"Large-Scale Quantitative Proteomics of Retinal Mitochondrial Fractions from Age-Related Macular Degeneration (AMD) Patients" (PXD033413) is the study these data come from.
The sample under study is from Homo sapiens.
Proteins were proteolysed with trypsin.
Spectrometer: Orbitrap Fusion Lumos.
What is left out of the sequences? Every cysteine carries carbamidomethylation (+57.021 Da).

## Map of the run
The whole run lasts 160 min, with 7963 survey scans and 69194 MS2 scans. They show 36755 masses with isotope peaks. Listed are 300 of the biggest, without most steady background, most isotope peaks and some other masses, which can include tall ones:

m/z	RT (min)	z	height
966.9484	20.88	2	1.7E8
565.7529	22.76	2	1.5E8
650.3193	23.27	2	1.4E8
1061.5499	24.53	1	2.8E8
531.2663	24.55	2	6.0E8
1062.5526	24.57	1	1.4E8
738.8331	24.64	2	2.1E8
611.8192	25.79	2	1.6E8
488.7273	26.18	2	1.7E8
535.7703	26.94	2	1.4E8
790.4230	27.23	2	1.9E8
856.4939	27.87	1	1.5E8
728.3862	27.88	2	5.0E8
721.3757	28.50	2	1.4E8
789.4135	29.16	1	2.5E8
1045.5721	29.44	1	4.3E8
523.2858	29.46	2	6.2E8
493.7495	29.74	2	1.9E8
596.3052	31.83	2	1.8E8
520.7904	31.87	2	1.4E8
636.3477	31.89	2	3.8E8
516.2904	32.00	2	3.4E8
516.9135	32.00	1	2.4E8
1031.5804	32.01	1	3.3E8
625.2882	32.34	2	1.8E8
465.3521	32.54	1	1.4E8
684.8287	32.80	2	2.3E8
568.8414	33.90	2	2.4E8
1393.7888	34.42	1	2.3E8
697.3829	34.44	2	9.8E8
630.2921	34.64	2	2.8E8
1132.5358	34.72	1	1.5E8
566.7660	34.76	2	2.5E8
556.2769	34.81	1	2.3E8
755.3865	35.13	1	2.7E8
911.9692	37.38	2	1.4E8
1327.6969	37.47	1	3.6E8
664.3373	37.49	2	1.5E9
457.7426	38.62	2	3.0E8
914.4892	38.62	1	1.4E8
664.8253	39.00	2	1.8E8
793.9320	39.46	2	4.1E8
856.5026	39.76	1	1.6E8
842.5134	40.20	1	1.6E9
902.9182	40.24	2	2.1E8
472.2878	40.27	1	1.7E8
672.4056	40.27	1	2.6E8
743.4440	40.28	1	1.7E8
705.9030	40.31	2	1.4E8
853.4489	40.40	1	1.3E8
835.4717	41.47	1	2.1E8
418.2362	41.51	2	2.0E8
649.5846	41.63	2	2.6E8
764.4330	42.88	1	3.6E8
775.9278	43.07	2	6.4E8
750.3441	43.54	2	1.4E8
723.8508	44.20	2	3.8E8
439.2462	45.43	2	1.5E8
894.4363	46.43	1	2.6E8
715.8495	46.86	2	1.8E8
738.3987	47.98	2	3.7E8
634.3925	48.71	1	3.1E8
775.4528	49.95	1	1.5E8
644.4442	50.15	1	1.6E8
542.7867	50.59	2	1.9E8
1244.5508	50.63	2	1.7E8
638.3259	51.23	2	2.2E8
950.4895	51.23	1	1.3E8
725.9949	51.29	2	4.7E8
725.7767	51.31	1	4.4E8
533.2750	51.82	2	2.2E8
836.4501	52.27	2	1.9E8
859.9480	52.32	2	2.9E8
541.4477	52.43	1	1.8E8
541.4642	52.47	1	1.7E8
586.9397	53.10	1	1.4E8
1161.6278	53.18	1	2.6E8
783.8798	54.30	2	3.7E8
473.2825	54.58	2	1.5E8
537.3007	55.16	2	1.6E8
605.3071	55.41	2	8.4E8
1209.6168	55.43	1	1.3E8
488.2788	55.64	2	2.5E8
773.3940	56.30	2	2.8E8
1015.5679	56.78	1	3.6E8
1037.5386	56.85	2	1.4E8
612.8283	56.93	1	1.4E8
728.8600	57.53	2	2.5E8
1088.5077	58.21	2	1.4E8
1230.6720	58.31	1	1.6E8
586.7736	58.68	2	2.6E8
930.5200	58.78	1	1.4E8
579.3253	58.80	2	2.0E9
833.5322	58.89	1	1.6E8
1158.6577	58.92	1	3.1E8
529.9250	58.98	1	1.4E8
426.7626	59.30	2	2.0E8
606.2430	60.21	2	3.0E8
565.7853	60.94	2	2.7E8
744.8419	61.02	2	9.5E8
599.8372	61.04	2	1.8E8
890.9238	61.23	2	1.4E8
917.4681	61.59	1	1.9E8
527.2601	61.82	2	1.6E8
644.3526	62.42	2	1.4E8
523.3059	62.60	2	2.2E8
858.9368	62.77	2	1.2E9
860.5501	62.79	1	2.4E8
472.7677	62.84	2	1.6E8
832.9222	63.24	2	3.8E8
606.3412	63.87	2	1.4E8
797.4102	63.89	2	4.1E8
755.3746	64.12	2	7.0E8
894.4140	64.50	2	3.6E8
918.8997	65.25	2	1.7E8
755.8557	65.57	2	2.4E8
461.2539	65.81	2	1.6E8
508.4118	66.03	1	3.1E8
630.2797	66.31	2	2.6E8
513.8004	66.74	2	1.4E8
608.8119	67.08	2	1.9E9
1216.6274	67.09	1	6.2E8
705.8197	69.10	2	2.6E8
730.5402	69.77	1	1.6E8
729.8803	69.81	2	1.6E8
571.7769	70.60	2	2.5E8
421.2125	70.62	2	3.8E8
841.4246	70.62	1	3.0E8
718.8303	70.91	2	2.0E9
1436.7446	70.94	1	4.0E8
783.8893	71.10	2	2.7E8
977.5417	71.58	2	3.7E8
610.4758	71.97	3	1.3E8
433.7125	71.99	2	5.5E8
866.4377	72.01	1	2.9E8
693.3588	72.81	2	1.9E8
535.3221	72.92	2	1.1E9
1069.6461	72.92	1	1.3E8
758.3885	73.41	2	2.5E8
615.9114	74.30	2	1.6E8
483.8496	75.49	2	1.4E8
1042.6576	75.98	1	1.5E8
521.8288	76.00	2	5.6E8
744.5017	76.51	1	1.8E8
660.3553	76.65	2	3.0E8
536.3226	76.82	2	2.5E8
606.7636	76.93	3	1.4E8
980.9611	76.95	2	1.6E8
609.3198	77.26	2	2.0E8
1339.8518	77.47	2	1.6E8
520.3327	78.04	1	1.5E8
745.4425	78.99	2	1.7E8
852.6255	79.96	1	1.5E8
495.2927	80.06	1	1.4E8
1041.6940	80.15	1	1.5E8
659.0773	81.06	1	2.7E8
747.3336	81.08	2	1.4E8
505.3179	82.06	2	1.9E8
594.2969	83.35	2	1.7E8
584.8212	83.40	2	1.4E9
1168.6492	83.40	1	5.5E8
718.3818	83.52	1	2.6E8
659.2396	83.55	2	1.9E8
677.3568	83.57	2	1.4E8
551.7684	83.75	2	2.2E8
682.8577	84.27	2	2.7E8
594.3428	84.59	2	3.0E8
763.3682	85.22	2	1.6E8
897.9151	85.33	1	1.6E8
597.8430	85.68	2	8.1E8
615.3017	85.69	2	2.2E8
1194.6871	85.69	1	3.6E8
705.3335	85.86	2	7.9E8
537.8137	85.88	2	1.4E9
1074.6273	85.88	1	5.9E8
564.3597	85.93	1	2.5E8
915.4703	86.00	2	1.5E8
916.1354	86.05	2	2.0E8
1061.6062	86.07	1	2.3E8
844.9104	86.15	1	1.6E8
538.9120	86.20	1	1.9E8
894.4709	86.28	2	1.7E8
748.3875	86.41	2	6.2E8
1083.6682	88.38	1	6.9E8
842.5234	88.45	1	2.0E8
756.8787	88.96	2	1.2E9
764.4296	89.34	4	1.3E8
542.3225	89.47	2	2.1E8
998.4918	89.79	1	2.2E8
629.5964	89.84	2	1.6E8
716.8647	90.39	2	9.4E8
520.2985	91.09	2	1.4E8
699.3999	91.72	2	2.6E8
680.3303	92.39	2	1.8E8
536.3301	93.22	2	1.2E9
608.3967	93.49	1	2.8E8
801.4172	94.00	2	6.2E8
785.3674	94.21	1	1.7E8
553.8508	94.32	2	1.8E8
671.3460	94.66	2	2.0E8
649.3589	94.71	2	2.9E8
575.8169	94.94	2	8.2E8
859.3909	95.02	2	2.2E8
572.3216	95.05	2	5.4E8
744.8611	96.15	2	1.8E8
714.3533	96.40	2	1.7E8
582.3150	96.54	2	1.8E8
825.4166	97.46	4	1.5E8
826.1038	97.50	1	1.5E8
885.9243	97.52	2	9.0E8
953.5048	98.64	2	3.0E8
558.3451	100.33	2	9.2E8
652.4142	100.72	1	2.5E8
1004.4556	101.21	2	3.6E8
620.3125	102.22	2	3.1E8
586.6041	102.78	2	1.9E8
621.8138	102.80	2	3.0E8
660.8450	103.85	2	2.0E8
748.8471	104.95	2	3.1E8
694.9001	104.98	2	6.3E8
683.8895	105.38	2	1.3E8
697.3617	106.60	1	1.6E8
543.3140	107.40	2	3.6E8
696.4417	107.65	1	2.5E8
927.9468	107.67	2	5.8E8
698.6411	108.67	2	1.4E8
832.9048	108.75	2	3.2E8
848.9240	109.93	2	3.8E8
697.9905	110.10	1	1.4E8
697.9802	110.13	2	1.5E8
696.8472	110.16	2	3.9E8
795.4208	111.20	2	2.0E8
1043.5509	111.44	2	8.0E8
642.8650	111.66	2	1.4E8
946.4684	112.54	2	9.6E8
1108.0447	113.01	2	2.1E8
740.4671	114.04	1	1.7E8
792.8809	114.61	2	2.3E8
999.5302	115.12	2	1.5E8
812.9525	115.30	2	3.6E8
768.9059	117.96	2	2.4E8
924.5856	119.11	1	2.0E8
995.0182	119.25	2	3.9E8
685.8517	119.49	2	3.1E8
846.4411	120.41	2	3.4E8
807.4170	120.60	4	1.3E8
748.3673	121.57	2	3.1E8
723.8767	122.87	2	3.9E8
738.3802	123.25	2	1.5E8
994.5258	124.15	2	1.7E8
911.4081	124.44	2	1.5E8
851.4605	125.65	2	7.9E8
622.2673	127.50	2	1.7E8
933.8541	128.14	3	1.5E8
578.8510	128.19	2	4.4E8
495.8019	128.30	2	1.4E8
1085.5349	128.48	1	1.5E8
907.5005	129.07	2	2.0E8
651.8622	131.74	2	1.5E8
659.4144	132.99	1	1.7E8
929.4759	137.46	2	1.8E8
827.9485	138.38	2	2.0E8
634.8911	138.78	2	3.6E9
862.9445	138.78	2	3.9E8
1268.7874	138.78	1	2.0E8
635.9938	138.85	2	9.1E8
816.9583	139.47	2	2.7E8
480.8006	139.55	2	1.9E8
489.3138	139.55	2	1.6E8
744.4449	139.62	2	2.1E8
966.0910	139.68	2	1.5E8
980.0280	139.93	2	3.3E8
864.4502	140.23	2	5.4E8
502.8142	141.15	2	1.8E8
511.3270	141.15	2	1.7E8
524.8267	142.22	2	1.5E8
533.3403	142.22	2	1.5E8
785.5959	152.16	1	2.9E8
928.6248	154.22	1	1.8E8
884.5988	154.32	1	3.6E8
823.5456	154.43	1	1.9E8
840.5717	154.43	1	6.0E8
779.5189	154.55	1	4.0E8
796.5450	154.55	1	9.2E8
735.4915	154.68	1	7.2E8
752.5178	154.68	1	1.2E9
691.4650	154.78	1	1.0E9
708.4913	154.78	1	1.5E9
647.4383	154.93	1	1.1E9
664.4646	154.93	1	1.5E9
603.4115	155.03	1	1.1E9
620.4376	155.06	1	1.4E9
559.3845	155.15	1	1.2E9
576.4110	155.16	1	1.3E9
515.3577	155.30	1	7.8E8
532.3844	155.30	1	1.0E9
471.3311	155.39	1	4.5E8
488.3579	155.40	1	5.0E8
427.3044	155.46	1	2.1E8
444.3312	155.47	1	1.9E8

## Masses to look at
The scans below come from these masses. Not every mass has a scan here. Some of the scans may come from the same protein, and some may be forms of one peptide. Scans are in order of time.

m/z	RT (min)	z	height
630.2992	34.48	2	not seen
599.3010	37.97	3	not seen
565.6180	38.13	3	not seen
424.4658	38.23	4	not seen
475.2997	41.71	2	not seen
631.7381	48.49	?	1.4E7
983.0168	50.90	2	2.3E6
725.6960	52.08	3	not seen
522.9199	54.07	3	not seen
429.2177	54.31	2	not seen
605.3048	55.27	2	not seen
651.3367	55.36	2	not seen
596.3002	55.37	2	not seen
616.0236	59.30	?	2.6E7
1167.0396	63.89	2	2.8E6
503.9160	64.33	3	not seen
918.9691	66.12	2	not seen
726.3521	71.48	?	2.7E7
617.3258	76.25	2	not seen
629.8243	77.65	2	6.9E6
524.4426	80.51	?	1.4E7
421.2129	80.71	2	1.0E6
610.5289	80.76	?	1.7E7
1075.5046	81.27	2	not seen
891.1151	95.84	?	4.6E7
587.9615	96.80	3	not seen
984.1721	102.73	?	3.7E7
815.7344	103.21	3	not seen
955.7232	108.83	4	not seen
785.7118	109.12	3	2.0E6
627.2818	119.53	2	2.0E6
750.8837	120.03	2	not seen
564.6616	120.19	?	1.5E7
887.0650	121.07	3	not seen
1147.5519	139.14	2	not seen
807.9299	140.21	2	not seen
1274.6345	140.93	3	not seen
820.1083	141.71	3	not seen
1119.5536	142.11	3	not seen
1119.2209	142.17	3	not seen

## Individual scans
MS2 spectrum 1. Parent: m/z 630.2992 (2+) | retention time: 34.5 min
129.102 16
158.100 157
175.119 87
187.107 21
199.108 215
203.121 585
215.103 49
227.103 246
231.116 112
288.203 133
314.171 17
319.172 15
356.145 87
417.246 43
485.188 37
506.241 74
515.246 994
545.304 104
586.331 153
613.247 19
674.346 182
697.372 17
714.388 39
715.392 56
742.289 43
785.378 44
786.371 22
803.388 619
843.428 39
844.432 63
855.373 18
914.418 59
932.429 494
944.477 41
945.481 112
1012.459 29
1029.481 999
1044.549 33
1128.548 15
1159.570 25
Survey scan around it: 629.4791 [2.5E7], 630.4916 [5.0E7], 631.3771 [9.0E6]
Peptide matches: {"MVPEEEQELR": 0.99}
Protein: Retinaldehyde-binding protein 1 (RLBP1, P12271)
Peak assignments: {"175.119": "y1+", "199.108": "internal-PE-CO", "203.121": "a2+", "227.103": "internal-PE", "231.116": "b2+", "288.203": "y2+", "356.145": "internal-PEE", "417.246": "y3+", "485.188": "internal-PEEE", "506.241": "y8-H2O++", "515.246": "y8++", "545.304": "y4+", "613.247": "internal-PEEEQ", "674.346": "y5+", "742.289": "internal-PEEEQE", "785.378": "y6-H2O+", "803.388": "y6+", "914.418": "y7-H2O+", "932.429": "y7+", "1012.459": "y8-NH3+", "1029.481": "y8+", "1128.548": "y9+"}
Probable co-eluting peptide: VDVTEQPGLSGR, charge 2, m/z 629.32; its peaks: b2+ 215.103, b3+ 314.171, y3+ 319.172, y6+ 586.331, y7+ 714.388, y8+ 843.428, y9+ 944.477

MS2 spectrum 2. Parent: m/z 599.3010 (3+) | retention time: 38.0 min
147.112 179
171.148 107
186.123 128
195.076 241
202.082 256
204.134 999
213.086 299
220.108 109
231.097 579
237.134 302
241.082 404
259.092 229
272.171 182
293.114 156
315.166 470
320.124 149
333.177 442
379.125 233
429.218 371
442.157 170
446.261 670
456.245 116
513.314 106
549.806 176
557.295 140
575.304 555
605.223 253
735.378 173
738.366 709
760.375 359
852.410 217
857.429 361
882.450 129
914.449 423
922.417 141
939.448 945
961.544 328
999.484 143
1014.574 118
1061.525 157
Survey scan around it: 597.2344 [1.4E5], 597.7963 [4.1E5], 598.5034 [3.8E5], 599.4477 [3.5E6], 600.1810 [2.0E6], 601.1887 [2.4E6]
Peptide matches: {"TKDHGPVFGPCSQLPR": 0.90}
Protein: Retinaldehyde-binding protein 1 (RLBP1, P12271)
Peak assignments: {"272.171": "y2+", "429.218": "y7++", "513.314": "y4+", "735.378": "b7+", "760.375": "y6+", "857.429": "y7+", "882.450": "b8+", "914.449": "y8+", "1061.525": "y9+"}

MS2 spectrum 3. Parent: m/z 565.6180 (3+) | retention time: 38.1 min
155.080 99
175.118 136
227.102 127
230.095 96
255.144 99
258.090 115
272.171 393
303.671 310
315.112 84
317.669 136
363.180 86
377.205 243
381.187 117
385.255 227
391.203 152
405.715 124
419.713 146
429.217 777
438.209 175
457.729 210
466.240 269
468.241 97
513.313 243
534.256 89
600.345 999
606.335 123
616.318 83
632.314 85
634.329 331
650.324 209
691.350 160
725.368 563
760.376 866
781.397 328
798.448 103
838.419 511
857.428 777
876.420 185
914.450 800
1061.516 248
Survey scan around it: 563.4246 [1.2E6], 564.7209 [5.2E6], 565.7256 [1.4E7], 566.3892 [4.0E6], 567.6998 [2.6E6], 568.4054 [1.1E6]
Against scan 2, the neutral mass is about 101.05 Da lighter. Recurring here: that scan's y2+, y4+, y6+, y7+, y7++, y8+ and y9+. Moved by the same mass: scan 2's b7+ to 634.329 (b6+ here), b8+ to 781.397 (b7+ here).
Peptide matches: {"KDHGPVFGPCSQLPR": 0.99}
Protein: Retinaldehyde-binding protein 1 (RLBP1, P12271)
Peak assignments: {"155.080": "internal-GP", "175.118": "y1+", "227.102": "b2-NH3+", "230.095": "internal-PC-CO", "255.144": "y2-NH3+", "258.090": "internal-PC", "272.171": "y2+", "315.112": "internal-GPC", "317.669": "b6++", "363.180": "b3-H2O+", "381.187": "b3+", "385.255": "y3+", "391.203": "b7++", "419.713": "b8++", "429.217": "y7++", "438.209": "b4+", "457.729": "y8++", "468.241": "b9++", "513.313": "y4+", "600.345": "y5+", "606.335": "a6+", "616.318": "b6-H2O+", "634.329": "b6+", "760.376": "y6+", "781.397": "b7+", "838.419": "b8+", "857.428": "y7+", "914.450": "y8+", "1061.516": "y9+"}

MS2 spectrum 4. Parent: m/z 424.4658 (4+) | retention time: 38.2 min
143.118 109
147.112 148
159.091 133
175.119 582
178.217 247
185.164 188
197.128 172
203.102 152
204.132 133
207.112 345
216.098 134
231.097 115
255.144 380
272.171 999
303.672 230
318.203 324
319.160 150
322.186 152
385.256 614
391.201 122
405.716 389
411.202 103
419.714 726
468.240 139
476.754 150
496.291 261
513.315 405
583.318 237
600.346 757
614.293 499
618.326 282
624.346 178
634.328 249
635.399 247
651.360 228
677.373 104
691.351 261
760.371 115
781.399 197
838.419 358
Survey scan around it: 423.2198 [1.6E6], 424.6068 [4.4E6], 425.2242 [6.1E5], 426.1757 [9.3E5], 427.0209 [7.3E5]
Same neutral mass as scan 3, in a different charge state and at about the same time. Recurring here: scan 3's b8++, b9++, y1+, y2+, y3+, y4+, y5+ and y6+.
Peptide matches: {"KDHGPVFGPCSQLPR": 0.99}
Protein: Retinaldehyde-binding protein 1 (RLBP1, P12271)
Peak assignments: {"175.119": "y1+", "197.128": "internal-PV", "216.098": "internal-SQ", "255.144": "y2-NH3+", "272.171": "y2+", "385.256": "y3+", "391.201": "b7++", "411.202": "b8-NH3++", "419.714": "b8++", "468.240": "b9++", "496.291": "y4-NH3+", "513.315": "y4+", "583.318": "y5-NH3+", "600.346": "y5+", "634.328": "b6+", "760.371": "y6+", "781.399": "b7+", "838.419": "b8+"}

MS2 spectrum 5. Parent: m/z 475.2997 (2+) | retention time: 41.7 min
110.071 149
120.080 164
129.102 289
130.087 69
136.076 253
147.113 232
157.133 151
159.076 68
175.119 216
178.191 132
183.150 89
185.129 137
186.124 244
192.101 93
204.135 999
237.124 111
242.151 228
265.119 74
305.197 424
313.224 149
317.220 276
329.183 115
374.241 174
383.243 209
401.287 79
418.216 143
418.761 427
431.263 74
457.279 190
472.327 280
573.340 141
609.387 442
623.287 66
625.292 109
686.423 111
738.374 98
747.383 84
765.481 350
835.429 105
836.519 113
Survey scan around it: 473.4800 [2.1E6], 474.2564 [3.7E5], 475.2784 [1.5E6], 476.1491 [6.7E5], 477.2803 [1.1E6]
Peptide matches: {"LAGVHALLR": 0.99}
Protein: Vacuolar protein sorting-associated protein 51 homolog (VPS51, Q9UID3)
Peak assignments: {"110.071": "imm. H", "157.133": "a2+", "175.119": "y1+", "185.129": "b2+", "242.151": "b3+", "305.197": "y5++", "383.243": "y7++", "401.287": "y3+", "418.761": "y8++", "472.327": "y4+", "609.387": "y5+", "765.481": "y7+", "836.519": "y8+"}

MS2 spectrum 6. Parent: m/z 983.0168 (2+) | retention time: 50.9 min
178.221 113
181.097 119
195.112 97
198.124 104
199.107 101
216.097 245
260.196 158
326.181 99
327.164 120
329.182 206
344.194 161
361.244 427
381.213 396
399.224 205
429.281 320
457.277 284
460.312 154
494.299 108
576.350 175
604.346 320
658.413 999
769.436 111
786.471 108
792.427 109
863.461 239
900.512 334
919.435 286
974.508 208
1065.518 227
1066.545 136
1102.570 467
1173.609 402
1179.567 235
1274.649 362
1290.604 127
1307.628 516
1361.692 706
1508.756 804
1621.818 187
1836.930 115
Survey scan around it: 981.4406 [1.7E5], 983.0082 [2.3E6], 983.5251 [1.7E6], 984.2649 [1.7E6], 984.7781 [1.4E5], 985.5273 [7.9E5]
Peptide matches: {"KSQIFSTASDNQPTVTIK": 0.99}
Protein: Endoplasmic reticulum chaperone BiP (HSPA5, P11021)
Peak assignments: {"198.124": "b2-H2O+", "199.107": "b2-NH3+", "216.097": "internal-SQ", "260.196": "y2+", "326.181": "b3-H2O+", "327.164": "b3-NH3+", "329.182": "internal-SQI", "344.194": "b3+", "361.244": "y3+", "399.224": "internal-PTVT", "429.281": "a4+", "457.277": "b4+", "460.312": "y4+", "576.350": "a5+", "604.346": "b5+", "658.413": "y6+", "769.436": "y7-NH3+", "786.471": "y7+", "792.427": "b7+", "863.461": "b8+", "900.512": "y8+", "974.508": "p-NH3++", "1065.518": "b10+", "1102.570": "y10+", "1173.609": "y11+", "1179.567": "b11+", "1274.649": "y12+", "1290.604": "b12-NH3+", "1307.628": "b12+", "1361.692": "y13+", "1508.756": "y14+", "1836.930": "y17+"}

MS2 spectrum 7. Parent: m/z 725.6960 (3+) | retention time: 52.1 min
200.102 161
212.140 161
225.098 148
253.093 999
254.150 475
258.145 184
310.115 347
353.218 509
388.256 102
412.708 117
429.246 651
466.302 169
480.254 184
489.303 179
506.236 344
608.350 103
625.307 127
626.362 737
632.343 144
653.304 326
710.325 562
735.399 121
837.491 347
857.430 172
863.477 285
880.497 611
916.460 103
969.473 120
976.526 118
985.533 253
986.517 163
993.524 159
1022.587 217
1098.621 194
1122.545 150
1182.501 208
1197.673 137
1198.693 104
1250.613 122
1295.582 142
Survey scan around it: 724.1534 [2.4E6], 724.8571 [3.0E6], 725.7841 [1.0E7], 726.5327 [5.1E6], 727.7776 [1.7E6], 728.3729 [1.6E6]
Peptide matches: {"DHGPVFGPCSQLPRHTLQ[Deamidated]K": 0.75, "DHGPVFGPCSQ[Deamidated]LPRHTLQK": 0.10}
Protein: Retinaldehyde-binding protein 1 (RLBP1, P12271)
Peak assignments for the first candidate: {"225.098": "a2+", "253.093": "b2+", "254.150": "internal-GPV", "258.145": "y2-H2O+", "310.115": "b3+", "506.236": "b5+", "625.307": "a6+", "653.304": "b6+", "710.325": "b7+", "863.477": "y7-NH3+", "880.497": "y7+", "1182.501": "b11+", "1295.582": "b12+"}

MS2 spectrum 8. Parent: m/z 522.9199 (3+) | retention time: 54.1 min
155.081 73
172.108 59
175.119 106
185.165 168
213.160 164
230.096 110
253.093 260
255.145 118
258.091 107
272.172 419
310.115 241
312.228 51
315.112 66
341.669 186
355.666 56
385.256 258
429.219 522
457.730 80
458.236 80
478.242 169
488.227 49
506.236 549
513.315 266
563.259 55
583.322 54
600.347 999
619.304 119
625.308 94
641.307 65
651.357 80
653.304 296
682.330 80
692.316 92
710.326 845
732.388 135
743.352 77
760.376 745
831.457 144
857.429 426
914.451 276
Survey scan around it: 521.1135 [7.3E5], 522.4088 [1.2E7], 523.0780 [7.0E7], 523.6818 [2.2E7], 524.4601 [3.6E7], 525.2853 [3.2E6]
Relative to scan 3, the neutral mass is about 128.09 Da lighter. The peaks in common include that scan's y3+, y4+, y5+, y6+, y7+, y7++, y8+ and y8++. Moved by the same mass: scan 3's b3+ to 253.093 (b2+ here), b4+ to 310.115 (b3+ here), b6+ to 506.236 (b5+ here), b7+ to 653.304 (b6+ here), b8+ to 710.326 (b7+ here).
Peptide matches: {"DHGPVFGPCSQLPR": 0.99}
Protein: Retinaldehyde-binding protein 1 (RLBP1, P12271)
Peak assignments: {"155.081": "internal-GP", "175.119": "y1+", "230.096": "internal-PC-CO", "253.093": "b2+", "255.145": "y2-NH3+", "258.091": "internal-PC", "272.172": "y2+", "310.115": "b3+", "315.112": "internal-GPC", "355.666": "b7++", "385.256": "y3+", "429.219": "y7++", "457.730": "y8++", "478.242": "a5+", "488.227": "b5-H2O+", "506.236": "b5+", "513.315": "y4+", "583.322": "y5-NH3+", "600.347": "y5+", "625.308": "a6+", "653.304": "b6+", "682.330": "a7+", "692.316": "b7-H2O+", "710.326": "b7+", "743.352": "y6-NH3+", "760.376": "y6+", "857.429": "y7+", "914.451": "y8+"}
Probable co-eluting peptide: VLVLGDSGVGK, charge 2, m/z 522.31; its peaks: b2+ 213.160, b3+ 312.228, y7+ 619.304, y8+ 732.388, y9+ 831.457

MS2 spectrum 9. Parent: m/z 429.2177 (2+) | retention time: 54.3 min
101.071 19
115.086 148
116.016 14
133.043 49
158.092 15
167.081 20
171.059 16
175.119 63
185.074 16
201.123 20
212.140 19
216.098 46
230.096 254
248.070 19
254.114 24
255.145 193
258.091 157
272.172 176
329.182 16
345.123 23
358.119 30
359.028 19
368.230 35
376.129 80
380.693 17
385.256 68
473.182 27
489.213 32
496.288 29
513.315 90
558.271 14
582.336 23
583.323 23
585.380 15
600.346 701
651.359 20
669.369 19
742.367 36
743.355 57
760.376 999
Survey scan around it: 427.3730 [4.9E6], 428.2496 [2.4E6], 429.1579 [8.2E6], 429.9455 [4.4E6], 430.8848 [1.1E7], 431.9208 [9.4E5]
Against scan 8, this peptide measures about 709.32 Da lighter. Recurring here: that scan's y1+, y2+, y3+, y4+, y5+ and y6+.
Peptide matches: {"PCSQLPR": 0.99}
Protein: Retinaldehyde-binding protein 1 (RLBP1, P12271)
Peak assignments: {"101.071": "imm. Q", "133.043": "imm. C(cam)", "158.092": "y1-NH3+", "175.119": "y1+", "216.098": "internal-SQ", "230.096": "a2+", "248.070": "internal-CS", "255.145": "y2-NH3+", "258.091": "b2+", "272.172": "y2+", "329.182": "internal-SQL", "345.123": "b3+", "358.119": "internal-CSQ-H2O", "368.230": "y3-NH3+", "376.129": "internal-CSQ", "380.693": "y6++", "385.256": "y3+", "473.182": "b4+", "489.213": "internal-CSQL", "496.288": "y4-NH3+", "513.315": "y4+", "582.336": "y5-H2O+", "583.323": "y5-NH3+", "600.346": "y5+", "742.367": "y6-H2O+", "743.355": "y6-NH3+", "760.376": "y6+"}

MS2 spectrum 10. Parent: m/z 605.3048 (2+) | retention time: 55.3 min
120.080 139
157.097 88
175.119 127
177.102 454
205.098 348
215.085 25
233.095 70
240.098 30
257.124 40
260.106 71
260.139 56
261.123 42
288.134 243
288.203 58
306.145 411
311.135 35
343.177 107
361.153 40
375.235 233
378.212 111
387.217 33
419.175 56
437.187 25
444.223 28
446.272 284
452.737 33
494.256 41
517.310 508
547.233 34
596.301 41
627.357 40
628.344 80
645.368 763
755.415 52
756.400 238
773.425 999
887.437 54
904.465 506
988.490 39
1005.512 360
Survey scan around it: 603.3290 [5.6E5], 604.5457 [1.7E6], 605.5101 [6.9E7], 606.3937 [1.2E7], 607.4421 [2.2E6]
Peptide matches: {"GFTMQQAASLR": 0.99}
Protein: Retinaldehyde-binding protein 1 (RLBP1, P12271)
Peak assignments: {"120.080": "imm. F", "175.119": "y1+", "177.102": "a2+", "205.098": "b2+", "215.085": "internal-TM-H2O", "233.095": "internal-TM", "257.124": "internal-QQ", "260.106": "internal-MQ", "288.134": "b3-H2O+", "288.203": "y2+", "306.145": "b3+", "361.153": "internal-TMQ", "375.235": "y3+", "378.212": "y7-H2O++", "387.217": "y7++", "419.175": "b4-H2O+", "437.187": "b4+", "444.223": "y8-NH3++", "446.272": "y4+", "452.737": "y8++", "494.256": "y9-H2O++", "517.310": "y5+", "547.233": "b5-H2O+", "596.301": "p-H2O++", "627.357": "y6-H2O+", "628.344": "y6-NH3+", "645.368": "y6+", "755.415": "y7-H2O+", "756.400": "y7-NH3+", "773.425": "y7+", "887.437": "y8-NH3+", "904.465": "y8+", "988.490": "y9-NH3+", "1005.512": "y9+"}

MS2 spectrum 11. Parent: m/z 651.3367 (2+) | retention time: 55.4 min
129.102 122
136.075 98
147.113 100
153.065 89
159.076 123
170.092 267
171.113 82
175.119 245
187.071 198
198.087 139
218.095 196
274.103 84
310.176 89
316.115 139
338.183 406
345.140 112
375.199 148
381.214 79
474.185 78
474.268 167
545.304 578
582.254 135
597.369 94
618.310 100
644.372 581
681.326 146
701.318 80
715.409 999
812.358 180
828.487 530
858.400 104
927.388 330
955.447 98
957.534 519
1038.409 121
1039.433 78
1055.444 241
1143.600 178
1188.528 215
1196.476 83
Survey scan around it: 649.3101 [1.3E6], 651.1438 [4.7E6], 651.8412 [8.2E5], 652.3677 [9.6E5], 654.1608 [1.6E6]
Peptide matches: {"ASGEELAVAVAER": 0.99}
Protein: Retinaldehyde-binding protein 1 (RLBP1, P12271)
Peak assignments: {"159.076": "b2+", "171.113": "internal-AV", "175.119": "y1+", "187.071": "internal-GE", "198.087": "b3-H2O+", "274.103": "internal-SGE", "316.115": "internal-GEE", "345.140": "b4+", "375.199": "y3+", "474.185": "b5+", "474.268": "y4+", "545.304": "y5+", "644.372": "y6+", "715.409": "y7+", "828.487": "y8+", "957.534": "y9+", "1143.600": "y11+"}

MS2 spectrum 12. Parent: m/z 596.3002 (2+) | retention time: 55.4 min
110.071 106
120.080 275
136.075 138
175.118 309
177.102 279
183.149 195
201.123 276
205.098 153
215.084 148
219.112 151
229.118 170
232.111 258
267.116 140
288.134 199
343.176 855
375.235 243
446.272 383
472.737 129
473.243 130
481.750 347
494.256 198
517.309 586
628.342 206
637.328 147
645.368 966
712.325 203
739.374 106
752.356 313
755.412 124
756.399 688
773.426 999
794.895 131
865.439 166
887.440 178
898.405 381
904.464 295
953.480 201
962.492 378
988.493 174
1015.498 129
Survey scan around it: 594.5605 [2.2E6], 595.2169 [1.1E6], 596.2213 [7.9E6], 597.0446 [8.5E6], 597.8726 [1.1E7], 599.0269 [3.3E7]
Against scan 10, this peptide measures about 18.01 Da lighter. Recurring here: that scan's b2+, y1+, y3+, y4+, y5+, y6+, y7+ and y8+. Shifted by that mass: that scan's b3+ to 288.134.
Peptide matches: {"GFT[Dehydrated]MQQAASLR": 0.90}
Protein: Retinaldehyde-binding protein 1 (RLBP1, P12271)
Peak assignments: {"120.080": "imm. F", "175.118": "y1+", "177.102": "a2+", "201.123": "internal-SL", "205.098": "b2+", "215.084": "internal-T[Dehydrated]M", "288.134": "b3+", "375.235": "y3+", "446.272": "y4+", "494.256": "y9++", "517.309": "y5+", "628.342": "y6-NH3+", "645.368": "y6+", "755.412": "y7-H2O+", "756.399": "y7-NH3+", "773.426": "y7+", "887.440": "y8-NH3+", "904.464": "y8+"}

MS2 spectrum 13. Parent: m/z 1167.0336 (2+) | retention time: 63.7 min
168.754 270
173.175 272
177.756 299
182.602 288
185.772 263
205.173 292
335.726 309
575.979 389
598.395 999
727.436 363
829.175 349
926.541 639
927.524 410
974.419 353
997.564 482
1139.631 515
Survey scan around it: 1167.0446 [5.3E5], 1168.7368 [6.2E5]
Peptide matches: {"SDVEESDSSEEAAAAQEPLQLK": 0.60}
Protein: Ceramide synthase 4 (CERS4, Q9HA82), if the peptide is right
Peak assignments: {"598.395": "y5+", "727.436": "y6+", "926.541": "y8+", "997.564": "y9+", "1139.631": "y11+"}

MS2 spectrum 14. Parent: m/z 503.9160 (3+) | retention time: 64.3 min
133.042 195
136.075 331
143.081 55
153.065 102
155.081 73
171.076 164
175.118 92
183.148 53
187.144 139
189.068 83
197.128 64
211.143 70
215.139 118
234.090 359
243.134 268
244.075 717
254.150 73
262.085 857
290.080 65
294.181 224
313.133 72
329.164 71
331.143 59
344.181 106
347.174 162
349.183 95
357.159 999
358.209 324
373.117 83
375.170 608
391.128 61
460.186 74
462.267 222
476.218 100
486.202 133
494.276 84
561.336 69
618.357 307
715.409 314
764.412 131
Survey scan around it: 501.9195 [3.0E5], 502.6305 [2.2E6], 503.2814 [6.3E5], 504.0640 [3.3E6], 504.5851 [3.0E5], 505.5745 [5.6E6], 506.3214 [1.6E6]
Peptide matches: {"CTIEAGYPGVLSSR": 0.99}
Protein: Retinaldehyde-binding protein 1 (RLBP1, P12271)
Peak assignments: {"133.042": "a1+", "136.075": "imm. Y", "155.081": "internal-PG", "175.118": "y1+", "187.144": "internal-TI-CO", "197.128": "internal-TI-H2O", "215.139": "internal-TI", "234.090": "a2+", "243.134": "internal-IE", "244.075": "b2-H2O+", "254.150": "internal-PGV", "262.085": "b2+", "344.181": "internal-TIE", "347.174": "a3+", "349.183": "y3+", "357.159": "b3-H2O+", "358.209": "y7++", "375.170": "b3+", "462.267": "y4+", "486.202": "b4-H2O+", "561.336": "y5+", "618.357": "y6+", "715.409": "y7+"}

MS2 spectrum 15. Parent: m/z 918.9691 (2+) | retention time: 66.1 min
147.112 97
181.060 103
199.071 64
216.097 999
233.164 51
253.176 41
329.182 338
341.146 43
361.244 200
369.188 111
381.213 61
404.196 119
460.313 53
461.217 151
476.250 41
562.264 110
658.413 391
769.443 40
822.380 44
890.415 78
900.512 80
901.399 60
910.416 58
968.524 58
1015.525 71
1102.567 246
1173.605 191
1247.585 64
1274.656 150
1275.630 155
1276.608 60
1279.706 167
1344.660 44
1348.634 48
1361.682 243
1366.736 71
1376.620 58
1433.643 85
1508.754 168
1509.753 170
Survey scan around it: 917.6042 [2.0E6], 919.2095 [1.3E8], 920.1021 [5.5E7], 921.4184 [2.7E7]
Compared with scan 6, the neutral mass is about 128.10 Da lighter. Shared peaks include scan 6's y4+, y6+, y8+, y10+, y11+, y12+, y13+ and y14+. Moved by the same mass: scan 6's b3+ to 216.097 (b2+ here), b4+ to 329.182 (b3+ here), b5+ to 476.250 (b4+ here).
Peptide matches: {"SQIFSTASDNQPTVTIK": 0.99}
Protein: Endoplasmic reticulum chaperone BiP (HSPA5, P11021)
Peak assignments: {"147.112": "y1+", "199.071": "b2-NH3+", "216.097": "b2+", "329.182": "b3+", "361.244": "y3+", "460.313": "y4+", "476.250": "b4+", "658.413": "y6+", "769.443": "y7-NH3+", "900.512": "y8+", "1102.567": "y10+", "1173.605": "y11+", "1274.656": "y12+", "1344.660": "y13-NH3+", "1361.682": "y13+", "1508.754": "y14+", "1509.753": "y14+ iso1"}

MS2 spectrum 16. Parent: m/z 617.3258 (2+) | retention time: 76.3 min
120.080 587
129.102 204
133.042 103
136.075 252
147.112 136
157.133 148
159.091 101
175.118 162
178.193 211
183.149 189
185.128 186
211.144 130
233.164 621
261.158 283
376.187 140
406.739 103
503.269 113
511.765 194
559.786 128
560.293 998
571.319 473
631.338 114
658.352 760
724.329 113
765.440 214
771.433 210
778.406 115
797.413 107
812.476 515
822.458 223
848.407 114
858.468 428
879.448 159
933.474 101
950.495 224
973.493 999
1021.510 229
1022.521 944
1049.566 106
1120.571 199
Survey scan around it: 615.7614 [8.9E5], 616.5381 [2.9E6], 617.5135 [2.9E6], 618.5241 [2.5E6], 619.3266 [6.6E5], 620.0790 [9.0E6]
Peptide matches: {"LFDSLSPEAVR": 0.99}
Protein: Retinaldehyde-binding protein 1 (RLBP1, P12271)
Peak assignments: {"120.080": "imm. F", "175.118": "y1+", "233.164": "a2+", "261.158": "b2+", "376.187": "b3+", "571.319": "y5+", "658.352": "y6+", "771.433": "y7+", "858.468": "y8+", "973.493": "y9+", "1120.571": "y10+"}

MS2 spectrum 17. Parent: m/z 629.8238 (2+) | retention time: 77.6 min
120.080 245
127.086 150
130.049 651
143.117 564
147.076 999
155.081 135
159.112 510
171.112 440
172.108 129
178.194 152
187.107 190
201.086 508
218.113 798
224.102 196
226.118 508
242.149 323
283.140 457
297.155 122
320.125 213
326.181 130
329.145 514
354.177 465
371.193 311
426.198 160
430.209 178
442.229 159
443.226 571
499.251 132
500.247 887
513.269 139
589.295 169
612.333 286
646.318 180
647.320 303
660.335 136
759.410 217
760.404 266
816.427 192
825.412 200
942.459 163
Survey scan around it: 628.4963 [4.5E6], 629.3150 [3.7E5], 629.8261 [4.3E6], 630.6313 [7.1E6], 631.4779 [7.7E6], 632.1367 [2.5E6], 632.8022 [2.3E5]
Peptide matches: {"AVAEQLFGPQAQ": 0.99}
Protein: Retinaldehyde-binding protein 1 (RLBP1, P12271)
Peak assignments: {"120.080": "imm. F", "127.086": "internal-GP-CO", "130.049": "y1-NH3+", "143.117": "a2+", "147.076": "y1+", "155.081": "internal-GP", "171.112": "b2+", "201.086": "y2-NH3+", "218.113": "y2+", "226.118": "internal-PQ", "242.149": "b3+", "283.140": "internal-GPQ", "297.155": "internal-PQA", "329.145": "y3-NH3+", "354.177": "internal-GPQA", "371.193": "b4+", "426.198": "y4-NH3+", "430.209": "internal-FGPQ", "442.229": "internal-AEQL", "443.226": "y4+", "499.251": "b5+", "500.247": "y5+", "612.333": "b6+", "647.320": "y6+", "759.410": "b7+", "760.404": "y7+", "816.427": "b8+"}

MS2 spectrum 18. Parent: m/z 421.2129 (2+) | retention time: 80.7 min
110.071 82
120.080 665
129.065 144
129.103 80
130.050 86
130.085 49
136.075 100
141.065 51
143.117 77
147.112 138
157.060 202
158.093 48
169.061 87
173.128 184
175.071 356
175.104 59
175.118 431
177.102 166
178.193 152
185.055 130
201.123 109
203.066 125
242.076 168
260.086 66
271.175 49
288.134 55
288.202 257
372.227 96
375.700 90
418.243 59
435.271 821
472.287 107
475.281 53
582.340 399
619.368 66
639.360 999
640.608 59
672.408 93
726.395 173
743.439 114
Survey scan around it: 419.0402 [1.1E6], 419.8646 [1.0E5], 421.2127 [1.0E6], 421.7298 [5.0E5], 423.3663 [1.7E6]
Peptide matches: {"DSGFFLR": 0.99}
Protein: Retinaldehyde-binding protein 1 (RLBP1, P12271)
Peak assignments: {"120.080": "imm. F", "158.093": "y1-NH3+", "175.071": "a2+", "175.118": "y1+", "185.055": "b2-H2O+", "203.066": "b2+", "242.076": "b3-H2O+", "260.086": "b3+", "271.175": "y2-NH3+", "288.202": "y2+", "418.243": "y3-NH3+", "435.271": "y3+", "582.340": "y4+", "639.360": "y5+", "726.395": "y6+"}

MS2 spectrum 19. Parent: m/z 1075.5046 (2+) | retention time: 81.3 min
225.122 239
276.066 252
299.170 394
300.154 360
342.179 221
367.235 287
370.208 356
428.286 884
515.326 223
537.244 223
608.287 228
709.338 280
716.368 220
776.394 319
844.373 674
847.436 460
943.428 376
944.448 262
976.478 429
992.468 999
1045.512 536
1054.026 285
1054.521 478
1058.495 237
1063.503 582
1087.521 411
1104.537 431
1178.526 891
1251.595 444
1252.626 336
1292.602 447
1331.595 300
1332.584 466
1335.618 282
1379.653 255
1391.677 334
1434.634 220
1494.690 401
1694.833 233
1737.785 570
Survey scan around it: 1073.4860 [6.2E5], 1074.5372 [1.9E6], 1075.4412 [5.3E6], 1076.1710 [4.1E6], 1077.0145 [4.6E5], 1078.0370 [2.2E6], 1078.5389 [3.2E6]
Peptide matches: {"EIGINEDQFQEACTSPLAK": 0.99}
Protein: Cilia- and flagella-associated protein 36 (CFAP36, Q96G28)
Peak assignments: {"225.122": "b2-H2O+", "300.154": "b3+", "428.286": "y4+", "515.326": "y5+", "776.394": "y7+", "847.436": "y8+", "976.478": "y9+", "1087.521": "y10-NH3+", "1104.537": "y10+", "1251.595": "y11+", "1379.653": "y12+", "1494.690": "y13+", "1737.785": "y15+"}

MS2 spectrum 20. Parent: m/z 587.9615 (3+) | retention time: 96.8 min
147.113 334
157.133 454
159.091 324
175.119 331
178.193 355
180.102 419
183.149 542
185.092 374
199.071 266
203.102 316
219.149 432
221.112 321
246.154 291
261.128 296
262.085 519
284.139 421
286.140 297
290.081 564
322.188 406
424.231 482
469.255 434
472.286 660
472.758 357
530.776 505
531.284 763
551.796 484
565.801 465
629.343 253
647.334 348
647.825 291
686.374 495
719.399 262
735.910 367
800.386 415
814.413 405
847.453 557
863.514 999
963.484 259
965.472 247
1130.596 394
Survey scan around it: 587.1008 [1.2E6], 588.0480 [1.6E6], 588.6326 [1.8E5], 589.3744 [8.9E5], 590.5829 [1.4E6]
Peptide matches: {"AIHFIHQPWYFTTT": 0.99}
Protein: Retinaldehyde-binding protein 1 (RLBP1, P12271)
Peak assignments: {"157.133": "a2+", "159.091": "imm. W", "203.102": "y2-H2O+", "221.112": "y2+", "322.188": "b3+", "424.231": "b7++", "469.255": "b4+", "472.758": "b8++", "565.801": "b9++", "647.334": "b10++", "719.399": "b6+", "847.453": "b7+", "1130.596": "b9+"}

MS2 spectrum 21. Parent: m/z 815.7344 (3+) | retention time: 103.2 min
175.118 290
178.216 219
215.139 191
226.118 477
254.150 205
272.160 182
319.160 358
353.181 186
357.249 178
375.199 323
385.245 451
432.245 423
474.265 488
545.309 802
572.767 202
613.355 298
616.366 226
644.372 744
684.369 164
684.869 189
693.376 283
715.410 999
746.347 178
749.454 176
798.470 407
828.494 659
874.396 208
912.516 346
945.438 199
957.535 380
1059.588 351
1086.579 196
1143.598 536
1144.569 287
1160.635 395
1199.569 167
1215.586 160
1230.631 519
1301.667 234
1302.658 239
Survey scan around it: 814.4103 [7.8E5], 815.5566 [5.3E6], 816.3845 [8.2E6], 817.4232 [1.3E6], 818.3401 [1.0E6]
Against scan 11, this peptide measures about 1143.52 Da heavier. Recurring here: scan 11's y3+, y4+, y5+, y6+, y7+, y8+, y9+ and y11+.
Peptide matches: {"ELQEM[Oxidation]VQAQAASGEELAVAVAER": 0.99}
Protein: Retinaldehyde-binding protein 1 (RLBP1, P12271)
Peak assignments: {"175.118": "y1+", "215.139": "a2+", "353.181": "b3-H2O+", "375.199": "y3+", "474.265": "y4+", "545.309": "y5+", "644.372": "y6+", "715.410": "y7+", "828.494": "y8+", "874.396": "b7+", "945.438": "b8+", "957.535": "y9+", "1086.579": "y10+", "1143.598": "y11+", "1230.631": "y12+", "1301.667": "y13+"}

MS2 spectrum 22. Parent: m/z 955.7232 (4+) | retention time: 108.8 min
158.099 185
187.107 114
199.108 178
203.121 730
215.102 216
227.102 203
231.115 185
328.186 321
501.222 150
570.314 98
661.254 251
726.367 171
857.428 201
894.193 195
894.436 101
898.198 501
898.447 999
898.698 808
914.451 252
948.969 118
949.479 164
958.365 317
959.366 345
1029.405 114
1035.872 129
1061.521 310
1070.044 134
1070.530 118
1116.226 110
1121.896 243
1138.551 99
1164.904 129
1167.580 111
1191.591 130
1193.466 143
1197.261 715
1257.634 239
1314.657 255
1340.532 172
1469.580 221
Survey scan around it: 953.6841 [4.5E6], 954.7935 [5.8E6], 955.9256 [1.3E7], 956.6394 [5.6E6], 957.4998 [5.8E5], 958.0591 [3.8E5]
Against scan 2, this peptide measures about 2023.98 Da heavier. Shared peaks include scan 2's y7+, y8+ and y9+.
Peptide matches: {"MVPEEEQELRAQLEQLTTKDHGPVFGPCSQLPR": 0.90}
Protein: Retinaldehyde-binding protein 1 (RLBP1, P12271)
Peak assignments: {"199.108": "internal-PE-CO", "203.121": "a2+", "227.102": "internal-PE", "231.115": "b2+", "726.367": "y13++", "857.428": "y7+", "898.198": "y31++++", "898.447": "y16++", "914.451": "y8+", "948.969": "y17++", "949.479": "y17++ iso1", "1035.872": "y27+++", "1061.521": "y9+", "1121.896": "y29+++", "1164.904": "y30+++", "1197.261": "y31+++", "1257.634": "y11+", "1314.657": "y12+"}

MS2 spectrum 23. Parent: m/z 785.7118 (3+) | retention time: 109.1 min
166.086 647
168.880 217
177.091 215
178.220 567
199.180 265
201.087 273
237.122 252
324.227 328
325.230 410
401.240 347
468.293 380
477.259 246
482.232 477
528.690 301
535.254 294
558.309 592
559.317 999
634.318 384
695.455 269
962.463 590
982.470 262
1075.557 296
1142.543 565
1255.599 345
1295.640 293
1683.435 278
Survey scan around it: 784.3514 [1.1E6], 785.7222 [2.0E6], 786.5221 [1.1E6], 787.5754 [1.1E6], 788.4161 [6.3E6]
Peptide matches: {"YDGKAVAEQLFGPQAQAENTAF": 0.90}
Protein: Retinaldehyde-binding protein 1 (RLBP1, P12271)
Peak assignments: {"166.086": "y1+", "237.122": "y2+", "535.254": "b5+", "634.318": "b6+", "962.463": "b9+", "1075.557": "b10+"}

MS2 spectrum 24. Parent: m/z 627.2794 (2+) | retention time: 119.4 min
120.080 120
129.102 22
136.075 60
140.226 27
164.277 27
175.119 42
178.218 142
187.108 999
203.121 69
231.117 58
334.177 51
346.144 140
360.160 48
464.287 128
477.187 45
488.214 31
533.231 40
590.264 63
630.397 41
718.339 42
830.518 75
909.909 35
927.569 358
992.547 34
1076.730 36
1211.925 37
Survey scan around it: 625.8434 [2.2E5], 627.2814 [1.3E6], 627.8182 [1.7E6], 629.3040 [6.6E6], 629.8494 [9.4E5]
Peptide matches: {"MVDMLQDSFPA": 0.99}
Protein: Retinaldehyde-binding protein 1 (RLBP1, P12271)
Peak assignments: {"120.080": "imm. F", "187.108": "y2+", "203.121": "a2+", "231.117": "b2+", "334.177": "y3+", "346.144": "b3+", "360.160": "internal-DML", "477.187": "b4+", "590.264": "b5+", "718.339": "b6+"}

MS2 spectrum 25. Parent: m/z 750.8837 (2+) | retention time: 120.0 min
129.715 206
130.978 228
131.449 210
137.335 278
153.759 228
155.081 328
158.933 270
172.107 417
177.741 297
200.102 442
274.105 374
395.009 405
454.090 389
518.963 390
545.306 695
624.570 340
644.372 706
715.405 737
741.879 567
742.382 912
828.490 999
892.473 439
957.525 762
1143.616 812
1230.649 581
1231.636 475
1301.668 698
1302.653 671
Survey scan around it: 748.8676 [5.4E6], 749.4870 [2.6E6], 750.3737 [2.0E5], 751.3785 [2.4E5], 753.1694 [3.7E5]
Relative to scan 11, this peptide measures about 199.09 Da heavier. Shared peaks include that scan's y5+, y6+, y7+, y8+, y9+ and y11+.
Peptide matches: {"QAASGEELAVAVAER": 0.99}
Protein: Retinaldehyde-binding protein 1 (RLBP1, P12271)
Peak assignments: {"172.107": "a2+", "200.102": "b2+", "274.105": "internal-SGE", "545.306": "y5+", "644.372": "y6+", "715.405": "y7+", "741.879": "p-H2O++", "742.382": "p-NH3++", "828.490": "y8+", "957.525": "y9+", "1143.616": "y11+", "1230.649": "y12+", "1301.668": "y13+"}

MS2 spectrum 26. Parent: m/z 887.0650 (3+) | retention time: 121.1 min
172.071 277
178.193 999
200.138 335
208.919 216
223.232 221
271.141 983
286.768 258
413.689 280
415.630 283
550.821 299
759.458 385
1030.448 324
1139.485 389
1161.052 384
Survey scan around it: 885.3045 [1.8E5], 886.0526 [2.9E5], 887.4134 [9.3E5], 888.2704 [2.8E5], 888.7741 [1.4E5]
Peptide matches: {"NGVLPDCLTDGSDVVSDLEHEEMK": 0.60}
Protein: Cilia- and flagella-associated protein 36 (CFAP36, Q96G28), if the peptide is right
Peak assignments: {"172.071": "b2+", "271.141": "b3+", "1030.448": "y8+"}

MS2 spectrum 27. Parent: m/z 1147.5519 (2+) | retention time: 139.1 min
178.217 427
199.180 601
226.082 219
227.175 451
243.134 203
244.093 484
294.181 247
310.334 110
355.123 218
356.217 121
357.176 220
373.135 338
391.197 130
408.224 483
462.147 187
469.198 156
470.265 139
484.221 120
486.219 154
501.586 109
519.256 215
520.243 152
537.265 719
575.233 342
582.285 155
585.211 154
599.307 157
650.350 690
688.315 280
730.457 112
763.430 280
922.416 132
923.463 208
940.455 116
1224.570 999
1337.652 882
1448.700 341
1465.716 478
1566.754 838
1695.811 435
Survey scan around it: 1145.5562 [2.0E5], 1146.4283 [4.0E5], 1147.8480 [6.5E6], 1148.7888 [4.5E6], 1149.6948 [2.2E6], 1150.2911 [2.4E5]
Peptide matches: {"LLENEETQIN[Ammonia-loss]GFCIIENFK": 0.70}
Protein: Retinaldehyde-binding protein 1 (RLBP1, P12271), if the peptide is right
Peak assignments: {"199.180": "a2+", "226.082": "internal-EN-H2O", "227.175": "b2+", "243.134": "internal-LE", "244.093": "internal-EN", "294.181": "y2+", "355.123": "internal-ENE-H2O", "356.217": "b3+", "357.176": "internal-LEN", "373.135": "internal-ENE", "391.197": "y3-NH3+", "408.224": "y3+", "470.265": "b4+", "486.219": "internal-LENE", "519.256": "y4-H2O+", "520.243": "y4-NH3+", "537.265": "y4+", "599.307": "b5+", "650.350": "y5+", "763.430": "y6+", "923.463": "y7+", "1224.570": "b11+", "1337.652": "y11+", "1465.716": "y12+", "1566.754": "y13+", "1695.811": "y14+"}

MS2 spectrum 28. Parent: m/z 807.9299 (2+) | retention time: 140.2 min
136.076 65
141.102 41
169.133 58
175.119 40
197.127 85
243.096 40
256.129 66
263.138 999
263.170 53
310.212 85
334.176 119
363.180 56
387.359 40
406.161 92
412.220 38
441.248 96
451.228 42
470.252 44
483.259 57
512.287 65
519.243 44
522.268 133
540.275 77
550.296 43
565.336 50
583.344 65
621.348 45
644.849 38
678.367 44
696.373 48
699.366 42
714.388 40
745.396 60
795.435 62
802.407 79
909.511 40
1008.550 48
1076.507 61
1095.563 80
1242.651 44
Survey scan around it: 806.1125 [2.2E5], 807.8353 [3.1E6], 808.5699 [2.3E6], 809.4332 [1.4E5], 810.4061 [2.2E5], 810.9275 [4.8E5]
Peptide matches: {"ATTPVIMVGPGTGVAPF": 0.90}
Protein: NADPH--cytochrome P450 reductase (POR, P16435)
Peak assignments: {"169.133": "internal-PV-CO", "197.127": "internal-PV", "256.129": "b3-H2O+", "263.138": "y2+", "310.212": "internal-PVI", "334.176": "y3+", "412.220": "internal-PGTGV", "483.259": "internal-PGTGVA", "565.336": "b6-H2O+", "583.344": "b6+", "696.373": "b7-H2O+", "714.388": "b7+", "795.435": "b8-H2O+", "802.407": "y9+"}

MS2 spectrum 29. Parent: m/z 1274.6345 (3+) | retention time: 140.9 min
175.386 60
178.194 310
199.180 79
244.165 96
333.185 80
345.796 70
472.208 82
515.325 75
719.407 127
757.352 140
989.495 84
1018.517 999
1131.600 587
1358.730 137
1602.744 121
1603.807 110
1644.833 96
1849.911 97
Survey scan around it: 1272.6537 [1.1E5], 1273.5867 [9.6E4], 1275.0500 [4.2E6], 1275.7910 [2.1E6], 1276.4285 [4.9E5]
Peptide matches: {"LLERVFVHGDDLSGFYQ[Deamidated]EIDENILPSDFGGTLPK": 0.35, "LLERVFVHGDDLSGFYQEIDENILPSDFGGTLPK selected as M+1": 0.20}
The extra dalton could be deamidation or an isotope peak.
Protein: Retinaldehyde-binding protein 1 (RLBP1, P12271), if the peptide is right
Peak assignments for the first candidate: {"199.180": "a2+", "244.165": "y2+", "719.407": "y7+", "989.495": "b17++", "1018.517": "y10+", "1131.600": "y11+", "1358.730": "y13+"}

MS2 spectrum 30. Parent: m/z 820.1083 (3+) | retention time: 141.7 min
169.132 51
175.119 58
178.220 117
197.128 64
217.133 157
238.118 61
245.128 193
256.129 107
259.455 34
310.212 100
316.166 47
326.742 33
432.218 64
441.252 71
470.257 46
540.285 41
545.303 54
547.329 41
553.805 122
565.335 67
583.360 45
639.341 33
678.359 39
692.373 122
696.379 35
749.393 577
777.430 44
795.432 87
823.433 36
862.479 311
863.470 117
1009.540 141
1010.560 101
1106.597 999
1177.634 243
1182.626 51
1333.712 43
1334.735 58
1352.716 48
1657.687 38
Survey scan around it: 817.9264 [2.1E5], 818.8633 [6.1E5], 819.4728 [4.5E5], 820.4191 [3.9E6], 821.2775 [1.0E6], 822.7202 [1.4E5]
Peptide matches: {"ATTPVIMVGPGTGVAPFIGFIQER": 0.99}
Protein: NADPH--cytochrome P450 reductase (POR, P16435)
Peak assignments: {"169.132": "internal-PV-CO", "175.119": "y1+", "197.128": "internal-PV", "217.133": "internal-PF-CO", "245.128": "internal-PF", "256.129": "b3-H2O+", "310.212": "internal-PVI", "316.166": "internal-APF", "432.218": "y3+", "441.252": "internal-PVIM", "470.257": "b5+", "545.303": "y4+", "553.805": "y9++", "565.335": "b6-H2O+", "692.373": "y5+", "696.379": "b7-H2O+", "749.393": "y6+", "795.432": "b8-H2O+", "823.433": "y16++", "862.479": "y7+", "1009.540": "y8+", "1106.597": "y9+", "1177.634": "y10+", "1182.626": "b13+", "1333.712": "y12+", "1334.735": "b15-H2O+", "1352.716": "b15+"}

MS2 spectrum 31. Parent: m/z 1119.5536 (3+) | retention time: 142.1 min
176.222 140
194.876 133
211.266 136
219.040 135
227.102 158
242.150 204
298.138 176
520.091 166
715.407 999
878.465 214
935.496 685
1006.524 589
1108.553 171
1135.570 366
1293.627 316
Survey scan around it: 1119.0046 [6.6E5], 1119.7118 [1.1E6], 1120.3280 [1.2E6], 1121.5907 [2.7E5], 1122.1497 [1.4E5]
Peptide matches: {"LQYPELFDSLSPEAVRCTIEAGYPGVLSSR selected as M+2": 0.30, "LQ[Deamidated]YPELFDSLSPEAVRCTIEAGYPGVLSSR selected as M+1": 0.30}
The extra dalton could be deamidation or an isotope peak.
Protein: Retinaldehyde-binding protein 1 (RLBP1, P12271), if the peptide is right
Peak assignments for the first candidate: {"227.102": "internal-PE", "242.150": "b2+", "298.138": "internal-PEA", "715.407": "y7+", "878.465": "y8+", "935.496": "y9+", "1006.524": "y10+", "1135.570": "y11+", "1293.627": "b11+"}

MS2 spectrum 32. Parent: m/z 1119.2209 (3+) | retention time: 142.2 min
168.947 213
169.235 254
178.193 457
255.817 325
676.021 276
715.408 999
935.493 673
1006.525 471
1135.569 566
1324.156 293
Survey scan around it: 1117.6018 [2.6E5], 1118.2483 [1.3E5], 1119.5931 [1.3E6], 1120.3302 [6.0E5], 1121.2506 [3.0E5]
Peptide matches: {"LQ[Deamidated]YPELFDSLSPEAVRCTIEAGYPGVLSSR": 0.50, "LQYPELFDSLSPEAVRCTIEAGYPGVLSSR selected as M+1": 0.10}
The extra dalton could be deamidation or an isotope peak.
Protein: Retinaldehyde-binding protein 1 (RLBP1, P12271), if the peptide is right
Peak assignments for the first candidate: {"715.408": "y7+", "935.493": "y9+", "1006.525": "y10+", "1135.569": "y11+"}

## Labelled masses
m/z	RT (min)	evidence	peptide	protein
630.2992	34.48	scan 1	MVPEEEQELR	RLBP1
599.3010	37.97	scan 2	TKDHGPVFGPCSQLPR	RLBP1
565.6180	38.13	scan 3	KDHGPVFGPCSQLPR	RLBP1
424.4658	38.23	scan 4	KDHGPVFGPCSQLPR	RLBP1
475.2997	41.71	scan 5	LAGVHALLR	VPS51
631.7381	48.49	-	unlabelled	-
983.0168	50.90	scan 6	KSQIFSTASDNQPTVTIK	HSPA5
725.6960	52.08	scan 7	DHGPVFGPCSQLPRHTLQ[Deamidated]K (uncertain)	RLBP1
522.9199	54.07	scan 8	DHGPVFGPCSQLPR	RLBP1
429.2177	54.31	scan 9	PCSQLPR	RLBP1
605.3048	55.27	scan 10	GFTMQQAASLR	RLBP1
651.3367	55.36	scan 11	ASGEELAVAVAER	RLBP1
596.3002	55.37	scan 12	GFT[Dehydrated]MQQAASLR	RLBP1
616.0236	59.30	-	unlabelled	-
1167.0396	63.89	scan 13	SDVEESDSSEEAAAAQEPLQLK (uncertain)	CERS4, if the peptide is right
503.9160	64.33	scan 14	CTIEAGYPGVLSSR	RLBP1
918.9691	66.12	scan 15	SQIFSTASDNQPTVTIK	HSPA5
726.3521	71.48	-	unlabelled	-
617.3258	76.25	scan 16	LFDSLSPEAVR	RLBP1
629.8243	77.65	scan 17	AVAEQLFGPQAQ	RLBP1
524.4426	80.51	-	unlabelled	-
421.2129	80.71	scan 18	DSGFFLR	RLBP1
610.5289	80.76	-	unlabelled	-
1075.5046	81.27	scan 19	EIGINEDQFQEACTSPLAK	CFAP36
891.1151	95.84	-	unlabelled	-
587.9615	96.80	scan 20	AIHFIHQPWYFTTT	RLBP1
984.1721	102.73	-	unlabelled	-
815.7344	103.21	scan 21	ELQEM[Oxidation]VQAQAASGEELAVAVAER	RLBP1
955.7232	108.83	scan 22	MVPEEEQELRAQLEQLTTKDHGPVFGPCSQLPR	RLBP1
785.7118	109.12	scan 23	YDGKAVAEQLFGPQAQAENTAF	RLBP1
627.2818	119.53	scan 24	MVDMLQDSFPA	RLBP1
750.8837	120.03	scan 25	QAASGEELAVAVAER	RLBP1
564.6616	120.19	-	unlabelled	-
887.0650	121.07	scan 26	NGVLPDCLTDGSDVVSDLEHEEMK (uncertain)	CFAP36, if the peptide is right
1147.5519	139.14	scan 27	LLENEETQIN[Ammonia-loss]GFCIIENFK (uncertain)	RLBP1, if the peptide is right
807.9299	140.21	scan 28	ATTPVIMVGPGTGVAPF	POR
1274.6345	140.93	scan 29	LLERVFVHGDDLSGFYQ[Deamidated]EIDENILPSDFGGTLPK (only a guess)	RLBP1, if the peptide is right
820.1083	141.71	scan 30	ATTPVIMVGPGTGVAPFIGFIQER	POR
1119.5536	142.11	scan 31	LQYPELFDSLSPEAVRCTIEAGYPGVLSSR selected as M+2 (only a guess)	RLBP1, if the peptide is right
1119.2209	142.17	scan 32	LQ[Deamidated]YPELFDSLSPEAVRCTIEAGYPGVLSSR (uncertain)	RLBP1, if the peptide is right

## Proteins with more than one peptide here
- Scans 1, 2, 3, 4, 7, 8, 9, 10, 11, 12, 14, 16, 17, 18, 20, 21, 22, 23, 24 and 25: 18 peptides of Retinaldehyde-binding protein 1 (RLBP1, P12271). These scans cover residues 10-47, 65-87, 92-98, 127-151, 206-216, 223-233, 237-250 and 296-317 of its 317 residues. Scans 27, 29, 31 and 32 may belong here too.
- Scans 6 and 15: 2 peptides of Endoplasmic reticulum chaperone BiP (HSPA5, P11021). These scans cover residues 447-464 of its 654 residues.
- Scans 28 and 30: 2 peptides of NADPH--cytochrome P450 reductase (POR, P16435). These scans cover residues 524-547 of its 677 residues.